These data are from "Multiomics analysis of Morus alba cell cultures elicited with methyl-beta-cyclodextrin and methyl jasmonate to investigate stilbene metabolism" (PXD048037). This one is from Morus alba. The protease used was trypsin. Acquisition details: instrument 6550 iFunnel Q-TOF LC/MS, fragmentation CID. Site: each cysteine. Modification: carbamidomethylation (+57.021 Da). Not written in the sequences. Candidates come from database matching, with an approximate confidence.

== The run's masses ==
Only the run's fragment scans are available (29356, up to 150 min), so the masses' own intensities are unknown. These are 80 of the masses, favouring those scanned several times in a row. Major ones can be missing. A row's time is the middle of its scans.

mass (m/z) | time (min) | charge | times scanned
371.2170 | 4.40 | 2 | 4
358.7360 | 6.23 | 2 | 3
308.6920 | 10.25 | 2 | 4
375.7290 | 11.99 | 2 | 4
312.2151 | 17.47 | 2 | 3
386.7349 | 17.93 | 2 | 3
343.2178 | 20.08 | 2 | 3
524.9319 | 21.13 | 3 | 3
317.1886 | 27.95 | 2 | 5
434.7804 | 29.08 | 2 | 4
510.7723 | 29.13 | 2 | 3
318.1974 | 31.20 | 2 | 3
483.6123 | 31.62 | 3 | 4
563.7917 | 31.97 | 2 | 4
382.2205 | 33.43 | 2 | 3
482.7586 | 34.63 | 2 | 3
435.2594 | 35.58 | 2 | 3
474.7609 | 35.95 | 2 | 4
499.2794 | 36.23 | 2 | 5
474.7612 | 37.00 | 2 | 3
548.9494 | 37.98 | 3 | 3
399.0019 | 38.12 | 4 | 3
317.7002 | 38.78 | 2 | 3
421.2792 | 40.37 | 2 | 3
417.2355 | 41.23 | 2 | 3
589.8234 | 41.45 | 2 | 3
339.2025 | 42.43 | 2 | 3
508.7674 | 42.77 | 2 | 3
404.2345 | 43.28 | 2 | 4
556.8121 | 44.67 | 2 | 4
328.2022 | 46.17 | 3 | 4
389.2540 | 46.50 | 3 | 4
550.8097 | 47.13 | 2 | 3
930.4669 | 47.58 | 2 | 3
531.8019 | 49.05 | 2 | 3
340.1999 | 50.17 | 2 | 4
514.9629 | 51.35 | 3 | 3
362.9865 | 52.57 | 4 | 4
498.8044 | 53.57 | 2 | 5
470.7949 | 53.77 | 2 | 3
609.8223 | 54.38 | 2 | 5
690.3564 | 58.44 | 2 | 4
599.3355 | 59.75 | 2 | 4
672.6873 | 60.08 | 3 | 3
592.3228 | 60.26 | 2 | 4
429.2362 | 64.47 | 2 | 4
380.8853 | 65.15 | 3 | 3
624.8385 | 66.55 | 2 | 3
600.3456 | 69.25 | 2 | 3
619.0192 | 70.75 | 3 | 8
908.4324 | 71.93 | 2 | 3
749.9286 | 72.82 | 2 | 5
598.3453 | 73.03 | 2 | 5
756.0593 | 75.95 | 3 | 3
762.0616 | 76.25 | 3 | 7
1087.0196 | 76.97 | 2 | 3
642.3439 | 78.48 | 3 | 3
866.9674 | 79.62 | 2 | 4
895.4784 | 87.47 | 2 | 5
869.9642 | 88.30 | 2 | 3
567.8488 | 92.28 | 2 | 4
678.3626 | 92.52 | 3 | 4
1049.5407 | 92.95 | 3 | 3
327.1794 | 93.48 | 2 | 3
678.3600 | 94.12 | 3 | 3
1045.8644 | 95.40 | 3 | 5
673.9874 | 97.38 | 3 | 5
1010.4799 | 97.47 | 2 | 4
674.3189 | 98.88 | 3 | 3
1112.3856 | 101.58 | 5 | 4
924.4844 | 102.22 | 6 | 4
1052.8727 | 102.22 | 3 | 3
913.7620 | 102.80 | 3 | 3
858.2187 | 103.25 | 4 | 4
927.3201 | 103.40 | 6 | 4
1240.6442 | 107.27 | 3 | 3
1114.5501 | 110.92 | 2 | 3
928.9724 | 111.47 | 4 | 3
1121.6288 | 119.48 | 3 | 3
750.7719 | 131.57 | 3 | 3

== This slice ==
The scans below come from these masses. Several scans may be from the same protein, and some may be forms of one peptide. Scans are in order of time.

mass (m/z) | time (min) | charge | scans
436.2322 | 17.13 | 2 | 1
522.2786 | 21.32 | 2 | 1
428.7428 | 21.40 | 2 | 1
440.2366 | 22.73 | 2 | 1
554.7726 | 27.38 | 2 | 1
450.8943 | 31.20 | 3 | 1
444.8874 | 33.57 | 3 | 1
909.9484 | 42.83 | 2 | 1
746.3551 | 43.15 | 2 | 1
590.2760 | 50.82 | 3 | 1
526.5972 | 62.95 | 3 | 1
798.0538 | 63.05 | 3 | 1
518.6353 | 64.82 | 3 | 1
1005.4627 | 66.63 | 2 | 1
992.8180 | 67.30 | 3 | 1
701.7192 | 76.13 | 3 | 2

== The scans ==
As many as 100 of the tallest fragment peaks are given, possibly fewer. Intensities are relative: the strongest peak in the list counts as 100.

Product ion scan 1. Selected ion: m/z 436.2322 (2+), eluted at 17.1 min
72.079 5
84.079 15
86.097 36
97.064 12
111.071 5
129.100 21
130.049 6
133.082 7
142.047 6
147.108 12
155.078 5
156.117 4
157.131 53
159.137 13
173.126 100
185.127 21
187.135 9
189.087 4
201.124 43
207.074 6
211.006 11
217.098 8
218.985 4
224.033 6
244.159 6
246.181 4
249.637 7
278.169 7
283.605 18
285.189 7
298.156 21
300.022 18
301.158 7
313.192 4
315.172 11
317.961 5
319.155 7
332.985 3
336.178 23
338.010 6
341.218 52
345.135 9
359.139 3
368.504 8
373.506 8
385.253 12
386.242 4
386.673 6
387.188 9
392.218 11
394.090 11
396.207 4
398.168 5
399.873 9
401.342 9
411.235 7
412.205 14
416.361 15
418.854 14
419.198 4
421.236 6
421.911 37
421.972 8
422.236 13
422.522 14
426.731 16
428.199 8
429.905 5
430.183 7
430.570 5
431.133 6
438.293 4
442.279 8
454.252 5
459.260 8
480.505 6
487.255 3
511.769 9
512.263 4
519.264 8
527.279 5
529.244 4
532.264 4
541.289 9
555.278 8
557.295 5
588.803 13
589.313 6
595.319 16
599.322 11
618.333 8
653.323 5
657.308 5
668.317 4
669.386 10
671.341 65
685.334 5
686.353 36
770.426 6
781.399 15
Suggested sequence: TVNDGPLR
Probability correct: 0.90
Close rivals: nothing close
Protein: UBA and UBX domain-containing protein (L484_014152, W9RY20, Morus notabilis)
Ions assigned:
385.253	y3
442.279	y4
557.295	y5
671.341	y6
336.178	y6^2
770.426	y7
201.124	b2
315.172	b3
173.126	a2
72.079	imm. V
86.097	imm. L/I

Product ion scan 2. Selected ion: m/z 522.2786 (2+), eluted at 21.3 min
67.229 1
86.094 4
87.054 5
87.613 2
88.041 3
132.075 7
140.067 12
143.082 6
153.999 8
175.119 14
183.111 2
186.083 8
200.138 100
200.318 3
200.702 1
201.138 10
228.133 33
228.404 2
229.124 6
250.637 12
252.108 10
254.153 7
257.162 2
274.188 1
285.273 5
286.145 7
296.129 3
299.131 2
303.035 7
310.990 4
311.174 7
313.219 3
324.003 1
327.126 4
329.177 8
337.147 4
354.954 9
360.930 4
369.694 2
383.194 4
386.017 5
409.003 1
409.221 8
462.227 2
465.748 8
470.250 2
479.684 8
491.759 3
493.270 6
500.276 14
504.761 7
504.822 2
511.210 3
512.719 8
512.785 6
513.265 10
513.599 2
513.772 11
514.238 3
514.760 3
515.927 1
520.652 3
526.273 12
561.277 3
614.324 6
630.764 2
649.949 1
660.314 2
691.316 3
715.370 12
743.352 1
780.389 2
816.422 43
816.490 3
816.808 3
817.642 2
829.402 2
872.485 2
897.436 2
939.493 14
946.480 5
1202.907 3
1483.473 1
Suggested sequence: NITTNPEVR
Probability correct: 0.99
Close rivals: nothing close
Protein: NADH-ubiquinone reductase complex 1 MLRQ subunit (L484_027580, W9RCF6, Morus notabilis)
Ions assigned:
175.119	y1
274.188	y2
500.276	y4
614.324	y5
715.370	y6
816.422	y7
228.133	b2
329.177	b3
257.162	y2-NH3
311.174	b3-H2O
87.054	a1
200.138	a2
513.265	precursor-H2O^2
513.772	precursor-NH3^2
86.094	imm. L/I

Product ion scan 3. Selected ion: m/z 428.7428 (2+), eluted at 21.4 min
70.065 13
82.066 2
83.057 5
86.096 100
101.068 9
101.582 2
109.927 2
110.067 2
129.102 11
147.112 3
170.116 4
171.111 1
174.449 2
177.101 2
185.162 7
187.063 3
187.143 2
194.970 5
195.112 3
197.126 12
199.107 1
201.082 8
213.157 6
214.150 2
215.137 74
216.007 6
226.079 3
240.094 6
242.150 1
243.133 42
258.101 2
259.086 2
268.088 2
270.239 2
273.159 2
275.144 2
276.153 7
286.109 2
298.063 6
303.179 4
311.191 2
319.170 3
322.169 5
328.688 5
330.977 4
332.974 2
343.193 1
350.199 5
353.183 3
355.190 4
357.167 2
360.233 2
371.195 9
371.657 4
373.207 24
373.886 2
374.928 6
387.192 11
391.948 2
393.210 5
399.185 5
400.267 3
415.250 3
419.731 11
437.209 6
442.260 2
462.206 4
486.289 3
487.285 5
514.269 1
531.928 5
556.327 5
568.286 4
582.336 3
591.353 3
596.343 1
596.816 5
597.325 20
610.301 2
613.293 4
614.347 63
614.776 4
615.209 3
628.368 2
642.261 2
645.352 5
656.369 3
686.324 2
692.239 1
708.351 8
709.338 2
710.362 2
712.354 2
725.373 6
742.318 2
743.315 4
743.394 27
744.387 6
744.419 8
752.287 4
Suggested sequence: LEQLPEK
Probability correct: 0.99
Close rivals: nothing close
Protein: 10 kDa chaperonin (L484_008030, W9QU16, Morus notabilis)
Ions assigned:
147.112	y1
276.153	y2
373.207	y3
486.289	y4
614.347	y5
743.394	y6
243.133	b2
371.195	b3
710.362	b6
129.102	y1-H2O
596.343	y5-H2O
597.325	y5-NH3
725.373	y6-H2O
353.183	b3-H2O
215.137	a2
343.193	a3
419.731	precursor-H2O^2
242.150	internal QL
70.065	imm. P
86.096	imm. L/I

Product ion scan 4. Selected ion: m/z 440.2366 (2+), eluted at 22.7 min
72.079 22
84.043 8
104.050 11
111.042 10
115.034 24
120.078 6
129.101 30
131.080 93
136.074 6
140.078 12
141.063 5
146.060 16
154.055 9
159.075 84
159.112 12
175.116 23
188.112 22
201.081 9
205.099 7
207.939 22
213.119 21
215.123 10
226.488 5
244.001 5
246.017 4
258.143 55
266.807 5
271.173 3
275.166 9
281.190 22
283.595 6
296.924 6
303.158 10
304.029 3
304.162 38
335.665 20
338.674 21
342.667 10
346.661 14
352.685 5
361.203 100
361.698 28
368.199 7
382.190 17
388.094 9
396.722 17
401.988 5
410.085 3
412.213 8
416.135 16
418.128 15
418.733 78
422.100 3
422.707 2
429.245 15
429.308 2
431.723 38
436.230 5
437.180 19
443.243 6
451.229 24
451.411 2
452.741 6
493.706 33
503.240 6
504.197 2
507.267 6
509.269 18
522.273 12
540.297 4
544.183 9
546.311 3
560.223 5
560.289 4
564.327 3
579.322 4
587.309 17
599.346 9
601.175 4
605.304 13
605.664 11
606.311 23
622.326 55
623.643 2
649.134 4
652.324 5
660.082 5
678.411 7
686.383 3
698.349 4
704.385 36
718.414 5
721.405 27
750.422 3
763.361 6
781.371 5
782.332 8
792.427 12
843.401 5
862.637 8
Suggested sequence: SAVK[Carbamyl]FER
Probability correct: 0.90
Close rivals: nothing close
Protein: 10 kDa chaperonin (L484_008030, W9QU16, Morus notabilis)
Ions assigned:
175.116	y1
304.162	y2
451.229	y3
622.326	y4
721.405	y5
361.203	y5^2
792.427	y6
396.722	y6^2
159.075	b2
258.143	b3
429.245	b4
215.123	b4^2
605.304	y4-NH3
303.158	y4-NH3^2
704.385	y5-NH3
352.685	y5-NH3^2
141.063	b2-H2O
412.213	b4-NH3
131.080	a2
431.723	precursor-NH3^2
72.079	imm. V
84.043	imm. E-H2O
120.078	imm. F

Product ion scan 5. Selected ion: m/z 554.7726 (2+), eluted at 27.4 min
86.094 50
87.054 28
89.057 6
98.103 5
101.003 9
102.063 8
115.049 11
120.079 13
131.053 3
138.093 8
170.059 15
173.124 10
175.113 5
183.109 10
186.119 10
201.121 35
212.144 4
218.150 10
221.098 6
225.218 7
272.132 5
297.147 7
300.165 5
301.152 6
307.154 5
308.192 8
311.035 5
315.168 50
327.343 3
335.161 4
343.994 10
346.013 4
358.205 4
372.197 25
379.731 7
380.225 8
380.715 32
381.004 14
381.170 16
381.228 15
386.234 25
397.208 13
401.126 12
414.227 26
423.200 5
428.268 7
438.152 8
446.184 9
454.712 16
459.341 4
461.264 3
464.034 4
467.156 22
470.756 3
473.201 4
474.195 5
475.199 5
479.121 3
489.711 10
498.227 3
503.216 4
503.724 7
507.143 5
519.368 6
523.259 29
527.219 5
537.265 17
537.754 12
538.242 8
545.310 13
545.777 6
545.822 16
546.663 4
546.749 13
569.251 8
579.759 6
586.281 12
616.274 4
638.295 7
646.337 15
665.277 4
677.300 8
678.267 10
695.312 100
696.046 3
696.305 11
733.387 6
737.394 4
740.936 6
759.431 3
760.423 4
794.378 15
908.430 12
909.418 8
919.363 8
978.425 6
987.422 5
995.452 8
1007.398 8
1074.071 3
Suggested sequence: LSNVGDSFNR
Probability correct: 0.99
Close rivals: nothing close
Protein: Glycine-rich RNA-binding protein 2 (L484_004070, W9QHY3, Morus notabilis)
Ions assigned:
523.259	y4
638.295	y5
695.312	y6
794.378	y7
908.430	y8
454.712	y8^2
995.452	y9
498.227	y9^2
201.121	b2
315.168	b3
414.227	b4
586.281	b6
272.132	y2-NH3
677.300	y6-H2O
978.425	y9-NH3
489.711	y9-NH3^2
183.109	b2-H2O
397.208	b4-NH3
569.251	b6-NH3
545.777	precursor-H2O^2
301.152	internal SNV
86.094	imm. L/I
87.054	imm. N
120.079	imm. F

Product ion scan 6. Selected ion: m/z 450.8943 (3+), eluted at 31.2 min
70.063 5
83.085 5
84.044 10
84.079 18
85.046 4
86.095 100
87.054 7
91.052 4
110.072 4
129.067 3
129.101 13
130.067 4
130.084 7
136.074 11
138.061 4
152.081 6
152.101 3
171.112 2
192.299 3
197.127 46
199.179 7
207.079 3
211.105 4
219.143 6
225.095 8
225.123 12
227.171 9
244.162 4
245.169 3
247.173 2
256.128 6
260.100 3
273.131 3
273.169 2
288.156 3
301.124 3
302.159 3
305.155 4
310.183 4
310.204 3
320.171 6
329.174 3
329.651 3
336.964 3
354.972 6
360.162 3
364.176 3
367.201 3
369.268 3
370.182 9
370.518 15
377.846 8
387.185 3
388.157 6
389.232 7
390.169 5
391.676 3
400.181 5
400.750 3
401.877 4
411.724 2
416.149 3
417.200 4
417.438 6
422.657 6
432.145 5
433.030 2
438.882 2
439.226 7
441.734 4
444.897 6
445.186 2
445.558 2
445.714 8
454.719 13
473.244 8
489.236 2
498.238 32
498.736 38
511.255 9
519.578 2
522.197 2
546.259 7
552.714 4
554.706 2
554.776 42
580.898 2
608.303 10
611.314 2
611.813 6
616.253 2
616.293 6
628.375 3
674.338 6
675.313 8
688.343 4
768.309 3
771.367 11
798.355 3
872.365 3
Suggested sequence: EILSHYPSNYK
Probability correct: 0.99
Close rivals: nothing close
Protein: NADH dehydrogenase [ubiquinone] flavoprotein 2 (L484_025727, W9R3Y3, Morus notabilis)
Ions assigned:
511.255	y4
256.128	y4^2
608.303	y5
771.367	y6
454.719	y7^2
498.238	y8^2
554.776	y9^2
611.314	y10^2
129.101	y1-H2O
130.084	y1-NH3
445.714	y7-H2O^2
489.236	y8-H2O^2
546.259	y9-NH3^2
225.123	b2-H2O
444.897	precursor-H2O^3
70.063	imm. P
84.044	imm. E-H2O
86.095	imm. L/I
87.054	imm. N
110.072	imm. H
136.074	imm. Y
498.736	y8^2+i

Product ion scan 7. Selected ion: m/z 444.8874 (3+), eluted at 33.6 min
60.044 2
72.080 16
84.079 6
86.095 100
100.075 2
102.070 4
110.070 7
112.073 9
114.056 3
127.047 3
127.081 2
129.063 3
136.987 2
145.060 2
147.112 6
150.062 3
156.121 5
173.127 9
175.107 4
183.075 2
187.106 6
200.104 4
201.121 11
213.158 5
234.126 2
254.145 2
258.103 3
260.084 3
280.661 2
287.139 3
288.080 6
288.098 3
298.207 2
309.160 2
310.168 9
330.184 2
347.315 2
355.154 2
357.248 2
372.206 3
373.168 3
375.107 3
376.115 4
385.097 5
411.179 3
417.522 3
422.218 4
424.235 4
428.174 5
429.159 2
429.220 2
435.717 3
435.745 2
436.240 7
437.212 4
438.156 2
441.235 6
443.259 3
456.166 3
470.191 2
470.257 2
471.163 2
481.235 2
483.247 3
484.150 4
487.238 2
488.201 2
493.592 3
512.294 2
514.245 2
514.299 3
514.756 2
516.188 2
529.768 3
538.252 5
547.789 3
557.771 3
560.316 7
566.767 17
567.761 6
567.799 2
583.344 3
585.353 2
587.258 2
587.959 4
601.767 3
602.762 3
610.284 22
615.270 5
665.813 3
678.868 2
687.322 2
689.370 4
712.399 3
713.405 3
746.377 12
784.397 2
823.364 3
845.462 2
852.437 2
Suggested sequence: LSGDDVGELHYK
Probability correct: 0.99
Close rivals: nothing close
Protein: Proteasome subunit beta (L484_005460, W9S0E7, Morus notabilis)
Ions assigned:
147.112	y1
560.316	y4
280.661	y4^2
689.370	y5
746.377	y6
845.462	y7
538.252	y9^2
566.767	y10^2
610.284	y11^2
201.121	b2
373.168	b4
488.201	b5
587.258	b6
429.220	y3-H2O
557.771	y10-H2O^2
601.767	y11-NH3^2
355.154	b4-H2O
470.191	b5-H2O
173.127	a2
145.060	internal SG
260.084	internal SGD
288.080	internal GDD
437.212	internal GELH
60.044	imm. S
72.080	imm. V
84.079	imm. K-NH3
86.095	imm. L/I
110.070	imm. H

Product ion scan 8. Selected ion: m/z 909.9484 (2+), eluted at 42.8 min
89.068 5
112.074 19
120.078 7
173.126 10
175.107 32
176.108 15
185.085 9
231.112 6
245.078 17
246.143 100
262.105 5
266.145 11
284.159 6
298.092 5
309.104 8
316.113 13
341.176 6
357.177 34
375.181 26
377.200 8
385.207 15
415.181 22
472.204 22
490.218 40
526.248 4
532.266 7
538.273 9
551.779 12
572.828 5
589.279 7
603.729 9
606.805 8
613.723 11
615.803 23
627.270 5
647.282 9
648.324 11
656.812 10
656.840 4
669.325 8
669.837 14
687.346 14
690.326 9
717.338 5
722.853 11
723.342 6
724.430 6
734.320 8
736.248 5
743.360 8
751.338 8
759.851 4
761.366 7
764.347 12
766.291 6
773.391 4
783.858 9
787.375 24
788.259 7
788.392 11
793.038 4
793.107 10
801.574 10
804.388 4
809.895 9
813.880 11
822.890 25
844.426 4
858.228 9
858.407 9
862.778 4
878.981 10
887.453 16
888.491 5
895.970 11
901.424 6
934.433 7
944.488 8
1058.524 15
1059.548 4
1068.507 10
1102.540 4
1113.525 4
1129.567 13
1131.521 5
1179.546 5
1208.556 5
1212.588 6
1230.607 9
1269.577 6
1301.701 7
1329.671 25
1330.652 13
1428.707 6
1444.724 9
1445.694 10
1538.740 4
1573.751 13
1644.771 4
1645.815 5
Suggested sequence: TSSVDVAALKHPESEAR plus a sodium ion in place of a proton (+21.982 Da), site not determined
Probability correct: 0.25
Close rivals: nothing close
Protein: Putative inactive receptor kinase (L484_004563, W9QLR7, Morus notabilis), if the peptide is right
Ions assigned:
1230.607	y11
615.803	y11^2
1329.671	y12
375.181	b4
490.218	b5
589.279	b6
844.426	b9
1444.724	b14
722.853	b14^2
1573.751	b15
787.375	b15^2
1644.771	b16
822.890	b16^2
1212.588	y11-H2O
606.805	y11-H2O^2
656.840	y12-NH3^2
357.177	b4-H2O
472.204	b5-H2O
813.880	b16-H2O^2
901.424	precursor-NH3^2
385.207	internal VDVA

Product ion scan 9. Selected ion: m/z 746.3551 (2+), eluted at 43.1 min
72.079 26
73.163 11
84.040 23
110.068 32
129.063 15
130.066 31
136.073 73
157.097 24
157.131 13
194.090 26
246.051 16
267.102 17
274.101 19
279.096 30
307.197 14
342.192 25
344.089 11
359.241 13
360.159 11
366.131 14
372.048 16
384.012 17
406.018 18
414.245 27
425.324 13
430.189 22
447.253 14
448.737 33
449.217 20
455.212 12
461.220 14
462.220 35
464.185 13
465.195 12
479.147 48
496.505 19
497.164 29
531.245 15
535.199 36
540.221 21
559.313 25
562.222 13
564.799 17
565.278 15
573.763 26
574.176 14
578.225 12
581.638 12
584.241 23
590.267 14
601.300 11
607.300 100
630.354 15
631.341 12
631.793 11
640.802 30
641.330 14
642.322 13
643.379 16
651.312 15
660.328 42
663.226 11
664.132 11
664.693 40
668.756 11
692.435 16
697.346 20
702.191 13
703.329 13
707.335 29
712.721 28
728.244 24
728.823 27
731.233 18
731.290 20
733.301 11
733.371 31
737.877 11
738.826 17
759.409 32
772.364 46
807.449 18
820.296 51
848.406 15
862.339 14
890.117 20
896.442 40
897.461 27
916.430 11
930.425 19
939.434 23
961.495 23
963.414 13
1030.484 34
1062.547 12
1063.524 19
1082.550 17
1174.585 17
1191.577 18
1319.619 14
Suggested sequence: YDMSVHEAAELAR
Probability correct: 0.90
Close rivals: nothing close
Protein: Proteasome subunit beta (L484_005460, W9S0E7, Morus notabilis)
Ions assigned:
359.241	y3
559.313	y5
630.354	y6
759.409	y7
896.442	y8
448.737	y8^2
1082.550	y10
607.300	y11^2
279.096	b2
497.164	b4
733.301	b6
862.339	b7
578.225	b5-H2O
72.079	imm. V
136.073	imm. Y

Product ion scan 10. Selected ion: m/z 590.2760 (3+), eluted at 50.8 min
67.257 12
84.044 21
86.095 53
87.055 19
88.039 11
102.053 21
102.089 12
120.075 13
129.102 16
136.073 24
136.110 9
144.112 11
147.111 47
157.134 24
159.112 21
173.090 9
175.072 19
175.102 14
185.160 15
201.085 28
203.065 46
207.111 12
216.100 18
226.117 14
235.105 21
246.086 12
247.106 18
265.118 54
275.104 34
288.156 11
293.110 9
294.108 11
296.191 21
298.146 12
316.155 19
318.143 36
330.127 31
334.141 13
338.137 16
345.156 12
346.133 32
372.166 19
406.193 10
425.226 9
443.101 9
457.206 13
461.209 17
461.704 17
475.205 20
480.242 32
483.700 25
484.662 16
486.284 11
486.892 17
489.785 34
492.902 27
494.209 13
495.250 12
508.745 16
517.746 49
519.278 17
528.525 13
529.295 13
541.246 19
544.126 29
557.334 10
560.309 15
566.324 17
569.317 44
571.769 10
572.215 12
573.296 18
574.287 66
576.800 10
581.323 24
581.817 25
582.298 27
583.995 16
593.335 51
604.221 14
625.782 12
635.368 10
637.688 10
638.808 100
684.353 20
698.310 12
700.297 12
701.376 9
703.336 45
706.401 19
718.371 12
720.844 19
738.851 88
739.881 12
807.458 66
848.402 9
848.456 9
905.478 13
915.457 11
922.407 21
Suggested sequence: EYAEELLSHSDSFNK
Probability correct: 0.99
Close rivals: nothing close
Protein: protein-serine/threonine phosphatase (L484_017250, W9S4N3, Morus notabilis)
Ions assigned:
147.111	y1
495.250	y4
461.209	y8^2
517.746	y9^2
574.287	y10^2
638.808	y11^2
703.336	y12^2
738.851	y13^2
492.902	y13^3
293.110	b2
848.402	b7
129.102	y1-H2O
508.745	y9-H2O^2
275.104	b2-H2O
346.133	b3-H2O
604.221	b5-H2O
102.053	a1
265.118	a2
330.127	internal AEE
84.044	imm. E-H2O
86.095	imm. L/I
87.055	imm. N
88.039	imm. D
136.073	imm. Y

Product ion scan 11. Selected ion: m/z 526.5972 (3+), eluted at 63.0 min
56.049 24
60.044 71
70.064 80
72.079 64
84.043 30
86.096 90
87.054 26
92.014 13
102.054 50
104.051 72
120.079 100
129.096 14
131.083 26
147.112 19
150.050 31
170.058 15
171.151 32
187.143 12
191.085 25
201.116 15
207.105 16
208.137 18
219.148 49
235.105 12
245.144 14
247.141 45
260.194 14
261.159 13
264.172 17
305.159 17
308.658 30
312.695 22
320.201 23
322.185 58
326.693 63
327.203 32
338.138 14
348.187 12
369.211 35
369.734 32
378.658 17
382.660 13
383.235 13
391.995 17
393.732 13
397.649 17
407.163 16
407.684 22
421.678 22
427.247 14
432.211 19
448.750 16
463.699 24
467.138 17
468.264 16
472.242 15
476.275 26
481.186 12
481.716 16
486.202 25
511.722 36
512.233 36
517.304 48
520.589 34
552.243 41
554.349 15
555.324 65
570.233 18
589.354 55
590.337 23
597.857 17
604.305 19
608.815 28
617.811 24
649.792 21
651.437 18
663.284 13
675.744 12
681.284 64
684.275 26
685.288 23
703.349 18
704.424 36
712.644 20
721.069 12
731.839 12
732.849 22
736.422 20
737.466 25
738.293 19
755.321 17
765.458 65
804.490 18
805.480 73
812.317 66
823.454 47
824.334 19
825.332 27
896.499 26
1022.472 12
Suggested sequence: LDDPENASFLESIK
Probability correct: 0.95
Close rivals: nothing close
Protein: UBA and UBX domain-containing protein (L484_014152, W9RY20, Morus notabilis)
Ions assigned:
147.112	y1
260.194	y2
476.275	y4
589.354	y5
736.422	y6
823.454	y7
617.811	y11^2
732.849	y13^2
570.233	b5
684.275	b6
755.321	b7
608.815	y11-H2O^2
738.293	b7-NH3
824.334	b8-H2O
825.332	b8-NH3
520.589	precursor-H2O^3
60.044	imm. S
70.064	imm. P
84.043	imm. E-H2O
86.096	imm. L/I
87.054	imm. N
102.054	imm. E
120.079	imm. F

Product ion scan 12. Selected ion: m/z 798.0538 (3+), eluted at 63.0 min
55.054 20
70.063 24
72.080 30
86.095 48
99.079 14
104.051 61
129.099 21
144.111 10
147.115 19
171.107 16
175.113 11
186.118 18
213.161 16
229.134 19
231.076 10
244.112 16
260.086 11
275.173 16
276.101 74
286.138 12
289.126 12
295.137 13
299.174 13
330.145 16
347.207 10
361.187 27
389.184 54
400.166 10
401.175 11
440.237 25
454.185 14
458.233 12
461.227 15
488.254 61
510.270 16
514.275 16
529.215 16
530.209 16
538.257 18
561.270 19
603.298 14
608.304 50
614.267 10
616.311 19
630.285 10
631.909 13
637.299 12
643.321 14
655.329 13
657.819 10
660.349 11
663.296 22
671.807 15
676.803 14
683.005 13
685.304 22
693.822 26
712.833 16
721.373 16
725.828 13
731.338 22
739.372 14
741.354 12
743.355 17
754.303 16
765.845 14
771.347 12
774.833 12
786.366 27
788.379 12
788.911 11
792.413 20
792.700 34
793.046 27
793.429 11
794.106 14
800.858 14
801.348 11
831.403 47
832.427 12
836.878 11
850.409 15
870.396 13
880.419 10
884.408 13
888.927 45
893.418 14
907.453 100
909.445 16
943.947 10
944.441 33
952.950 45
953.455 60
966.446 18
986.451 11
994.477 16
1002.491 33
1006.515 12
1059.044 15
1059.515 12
Suggested sequence: SGMLVQDPSKDNNVDAIFDQAK
Probability correct: 0.99
Close rivals: nothing close
Protein: UBA and UBX domain-containing protein (L484_014152, W9RY20, Morus notabilis)
Ions assigned:
147.115	y1
461.227	y4
608.304	y5
792.413	y7
907.453	y8
1006.515	y9
739.372	y13^2
831.403	y15^2
888.927	y16^2
952.950	y17^2
1002.491	y18^2
1059.044	y19^2
276.101	b3
389.184	b4
488.254	b5
616.311	b6
731.338	b7
693.822	b13^2
743.355	b14^2
800.858	b15^2
966.446	b18^2
880.419	y16-NH3^2
943.947	y17-H2O^2
944.441	y17-NH3^2
685.304	b13-NH3^2
884.408	b17-NH3^2
361.187	a4
213.161	internal LV
286.138	internal VDA
70.063	imm. P
72.080	imm. V
86.095	imm. L/I
104.051	imm. M
953.455	y17^2+i

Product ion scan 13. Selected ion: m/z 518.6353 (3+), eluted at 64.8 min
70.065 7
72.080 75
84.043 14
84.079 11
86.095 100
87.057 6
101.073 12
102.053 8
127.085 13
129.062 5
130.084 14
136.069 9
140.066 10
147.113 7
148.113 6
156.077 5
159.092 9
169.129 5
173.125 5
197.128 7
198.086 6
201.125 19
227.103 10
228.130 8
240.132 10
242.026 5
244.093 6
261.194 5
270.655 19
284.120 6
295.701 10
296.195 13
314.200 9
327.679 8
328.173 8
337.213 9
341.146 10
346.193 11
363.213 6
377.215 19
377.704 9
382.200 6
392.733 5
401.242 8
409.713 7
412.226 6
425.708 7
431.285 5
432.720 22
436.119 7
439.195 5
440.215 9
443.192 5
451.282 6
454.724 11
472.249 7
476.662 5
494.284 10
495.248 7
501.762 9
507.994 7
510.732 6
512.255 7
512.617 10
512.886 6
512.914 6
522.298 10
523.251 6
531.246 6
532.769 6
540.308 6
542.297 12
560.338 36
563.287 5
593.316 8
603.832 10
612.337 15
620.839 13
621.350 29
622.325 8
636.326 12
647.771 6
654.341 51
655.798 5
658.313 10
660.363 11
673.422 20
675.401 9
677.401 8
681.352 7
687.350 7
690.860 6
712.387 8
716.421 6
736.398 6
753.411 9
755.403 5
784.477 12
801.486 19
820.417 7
Suggested sequence: not identified

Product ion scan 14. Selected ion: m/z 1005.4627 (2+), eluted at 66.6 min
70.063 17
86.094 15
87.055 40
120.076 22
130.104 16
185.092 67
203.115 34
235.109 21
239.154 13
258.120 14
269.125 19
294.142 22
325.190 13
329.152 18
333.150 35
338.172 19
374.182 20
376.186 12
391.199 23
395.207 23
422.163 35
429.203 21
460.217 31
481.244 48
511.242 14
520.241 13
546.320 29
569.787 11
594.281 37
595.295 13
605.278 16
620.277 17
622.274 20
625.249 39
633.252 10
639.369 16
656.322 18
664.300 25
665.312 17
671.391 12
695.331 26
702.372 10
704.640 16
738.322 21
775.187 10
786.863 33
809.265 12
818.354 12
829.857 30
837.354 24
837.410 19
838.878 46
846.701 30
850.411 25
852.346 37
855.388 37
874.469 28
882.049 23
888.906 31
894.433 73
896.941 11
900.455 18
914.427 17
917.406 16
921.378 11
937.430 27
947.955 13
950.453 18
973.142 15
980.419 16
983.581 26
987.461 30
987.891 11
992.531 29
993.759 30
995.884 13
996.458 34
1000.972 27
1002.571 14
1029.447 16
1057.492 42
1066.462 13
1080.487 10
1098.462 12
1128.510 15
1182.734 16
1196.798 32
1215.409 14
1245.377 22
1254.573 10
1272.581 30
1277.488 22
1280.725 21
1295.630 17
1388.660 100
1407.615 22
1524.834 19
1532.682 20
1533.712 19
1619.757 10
Suggested sequence: FSVGSGSPYAYGVLDDGYR
Probability correct: 0.99
Close rivals: nothing close
Protein: Proteasome subunit beta (L484_005460, W9S0E7, Morus notabilis)
Ions assigned:
395.207	y3
625.249	y5
837.410	y7
894.433	y8
1057.492	y9
1128.510	y10
1388.660	y12
1532.682	y14
1619.757	y15
838.878	y16^2
235.109	b2
391.199	b4
622.274	b7
1272.581	b13
520.241	y9-H2O^2
460.217	b5-H2O
1254.573	b13-H2O
996.458	precursor-H2O^2
70.063	imm. P
86.094	imm. L/I

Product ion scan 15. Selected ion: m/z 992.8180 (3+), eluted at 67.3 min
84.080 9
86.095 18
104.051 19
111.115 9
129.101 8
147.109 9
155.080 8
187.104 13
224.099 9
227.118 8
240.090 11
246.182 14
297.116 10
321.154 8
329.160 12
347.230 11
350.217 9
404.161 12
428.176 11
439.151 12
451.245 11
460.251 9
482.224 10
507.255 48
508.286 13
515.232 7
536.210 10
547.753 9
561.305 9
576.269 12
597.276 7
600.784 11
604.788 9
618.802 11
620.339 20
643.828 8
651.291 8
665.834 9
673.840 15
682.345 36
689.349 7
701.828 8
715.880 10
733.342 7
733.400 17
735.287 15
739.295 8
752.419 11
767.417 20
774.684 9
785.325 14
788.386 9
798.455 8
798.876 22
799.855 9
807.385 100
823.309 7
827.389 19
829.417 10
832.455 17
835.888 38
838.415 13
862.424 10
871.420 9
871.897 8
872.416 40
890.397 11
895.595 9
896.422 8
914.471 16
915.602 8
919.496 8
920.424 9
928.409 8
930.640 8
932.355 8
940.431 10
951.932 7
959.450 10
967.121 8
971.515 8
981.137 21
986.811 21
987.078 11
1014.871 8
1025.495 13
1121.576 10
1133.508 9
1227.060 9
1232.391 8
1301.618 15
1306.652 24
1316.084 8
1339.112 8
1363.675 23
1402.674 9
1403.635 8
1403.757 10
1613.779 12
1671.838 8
Suggested sequence: no confident match

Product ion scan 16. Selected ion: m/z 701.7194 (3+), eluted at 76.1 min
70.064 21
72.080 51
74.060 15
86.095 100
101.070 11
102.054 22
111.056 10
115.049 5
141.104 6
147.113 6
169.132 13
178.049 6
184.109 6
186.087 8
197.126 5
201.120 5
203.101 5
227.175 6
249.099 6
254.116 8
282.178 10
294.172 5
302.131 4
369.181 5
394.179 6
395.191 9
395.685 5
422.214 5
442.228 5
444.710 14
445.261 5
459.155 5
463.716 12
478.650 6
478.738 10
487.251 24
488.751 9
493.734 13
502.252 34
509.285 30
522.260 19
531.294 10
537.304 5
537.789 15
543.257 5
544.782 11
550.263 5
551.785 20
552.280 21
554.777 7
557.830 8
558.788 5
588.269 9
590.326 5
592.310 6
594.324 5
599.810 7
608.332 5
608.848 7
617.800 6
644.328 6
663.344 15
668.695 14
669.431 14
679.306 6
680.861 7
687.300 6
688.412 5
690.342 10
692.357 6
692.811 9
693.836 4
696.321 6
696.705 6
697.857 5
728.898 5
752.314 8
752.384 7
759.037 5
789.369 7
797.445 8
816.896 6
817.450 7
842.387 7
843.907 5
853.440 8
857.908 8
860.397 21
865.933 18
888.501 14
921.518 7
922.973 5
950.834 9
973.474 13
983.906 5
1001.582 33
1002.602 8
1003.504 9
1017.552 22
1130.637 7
Suggested sequence: unassigned

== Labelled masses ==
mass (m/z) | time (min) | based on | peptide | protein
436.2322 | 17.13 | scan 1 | TVNDGPLR | UBA and UBX domain-containing protein (W9RY20)
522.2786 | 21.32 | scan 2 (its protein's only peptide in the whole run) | NITTNPEVR | NADH-ubiquinone reductase complex 1 MLRQ subunit (W9RCF6) (rests on one peptide)
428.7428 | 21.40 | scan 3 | LEQLPEK | 10 kDa chaperonin (W9QU16)
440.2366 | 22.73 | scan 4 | SAVK[Carbamyl]FER | 10 kDa chaperonin (W9QU16)
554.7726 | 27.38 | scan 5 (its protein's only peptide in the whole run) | LSNVGDSFNR | Glycine-rich RNA-binding protein 2 (W9QHY3) (rests on one peptide)
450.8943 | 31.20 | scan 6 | EILSHYPSNYK | NADH dehydrogenase [ubiquinone] flavoprotein 2 (W9R3Y3)
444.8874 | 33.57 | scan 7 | LSGDDVGELHYK | Proteasome subunit beta (W9S0E7)
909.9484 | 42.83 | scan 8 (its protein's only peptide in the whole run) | TSSVDVAALKHPESEAR + a sodium ion in place of a proton (+21.982 Da) (site open) (only a guess) | Putative inactive receptor kinase (W9QLR7), if the peptide is right (rests on one peptide)
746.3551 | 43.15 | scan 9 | YDMSVHEAAELAR | Proteasome subunit beta (W9S0E7)
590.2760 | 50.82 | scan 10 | EYAEELLSHSDSFNK | protein-serine/threonine phosphatase (W9S4N3)
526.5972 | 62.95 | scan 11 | LDDPENASFLESIK | UBA and UBX domain-containing protein (W9RY20)
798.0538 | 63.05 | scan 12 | SGMLVQDPSKDNNVDAIFDQAK | UBA and UBX domain-containing protein (W9RY20)
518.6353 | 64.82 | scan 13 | no label | -
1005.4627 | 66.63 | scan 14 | FSVGSGSPYAYGVLDDGYR | Proteasome subunit beta (W9S0E7)
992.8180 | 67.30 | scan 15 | no label | -
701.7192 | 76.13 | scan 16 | no label | -

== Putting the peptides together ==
- Scans 1, 11 and 12: 3 peptides of UBA and UBX domain-containing protein (L484_014152, W9RY20, Morus notabilis). These scans cover residues 49-70, 122-129 and 131-144 of its 297 residues.
- Scans 3 and 4: 2 peptides of 10 kDa chaperonin (L484_008030, W9QU16, Morus notabilis). These scans cover residues 61-67 and 77-83 of its 136 residues.
- Scans 7, 9 and 14: 3 peptides of Proteasome subunit beta (L484_005460, W9S0E7, Morus notabilis). These scans cover residues 181-212 and 242-253 of its 272 residues.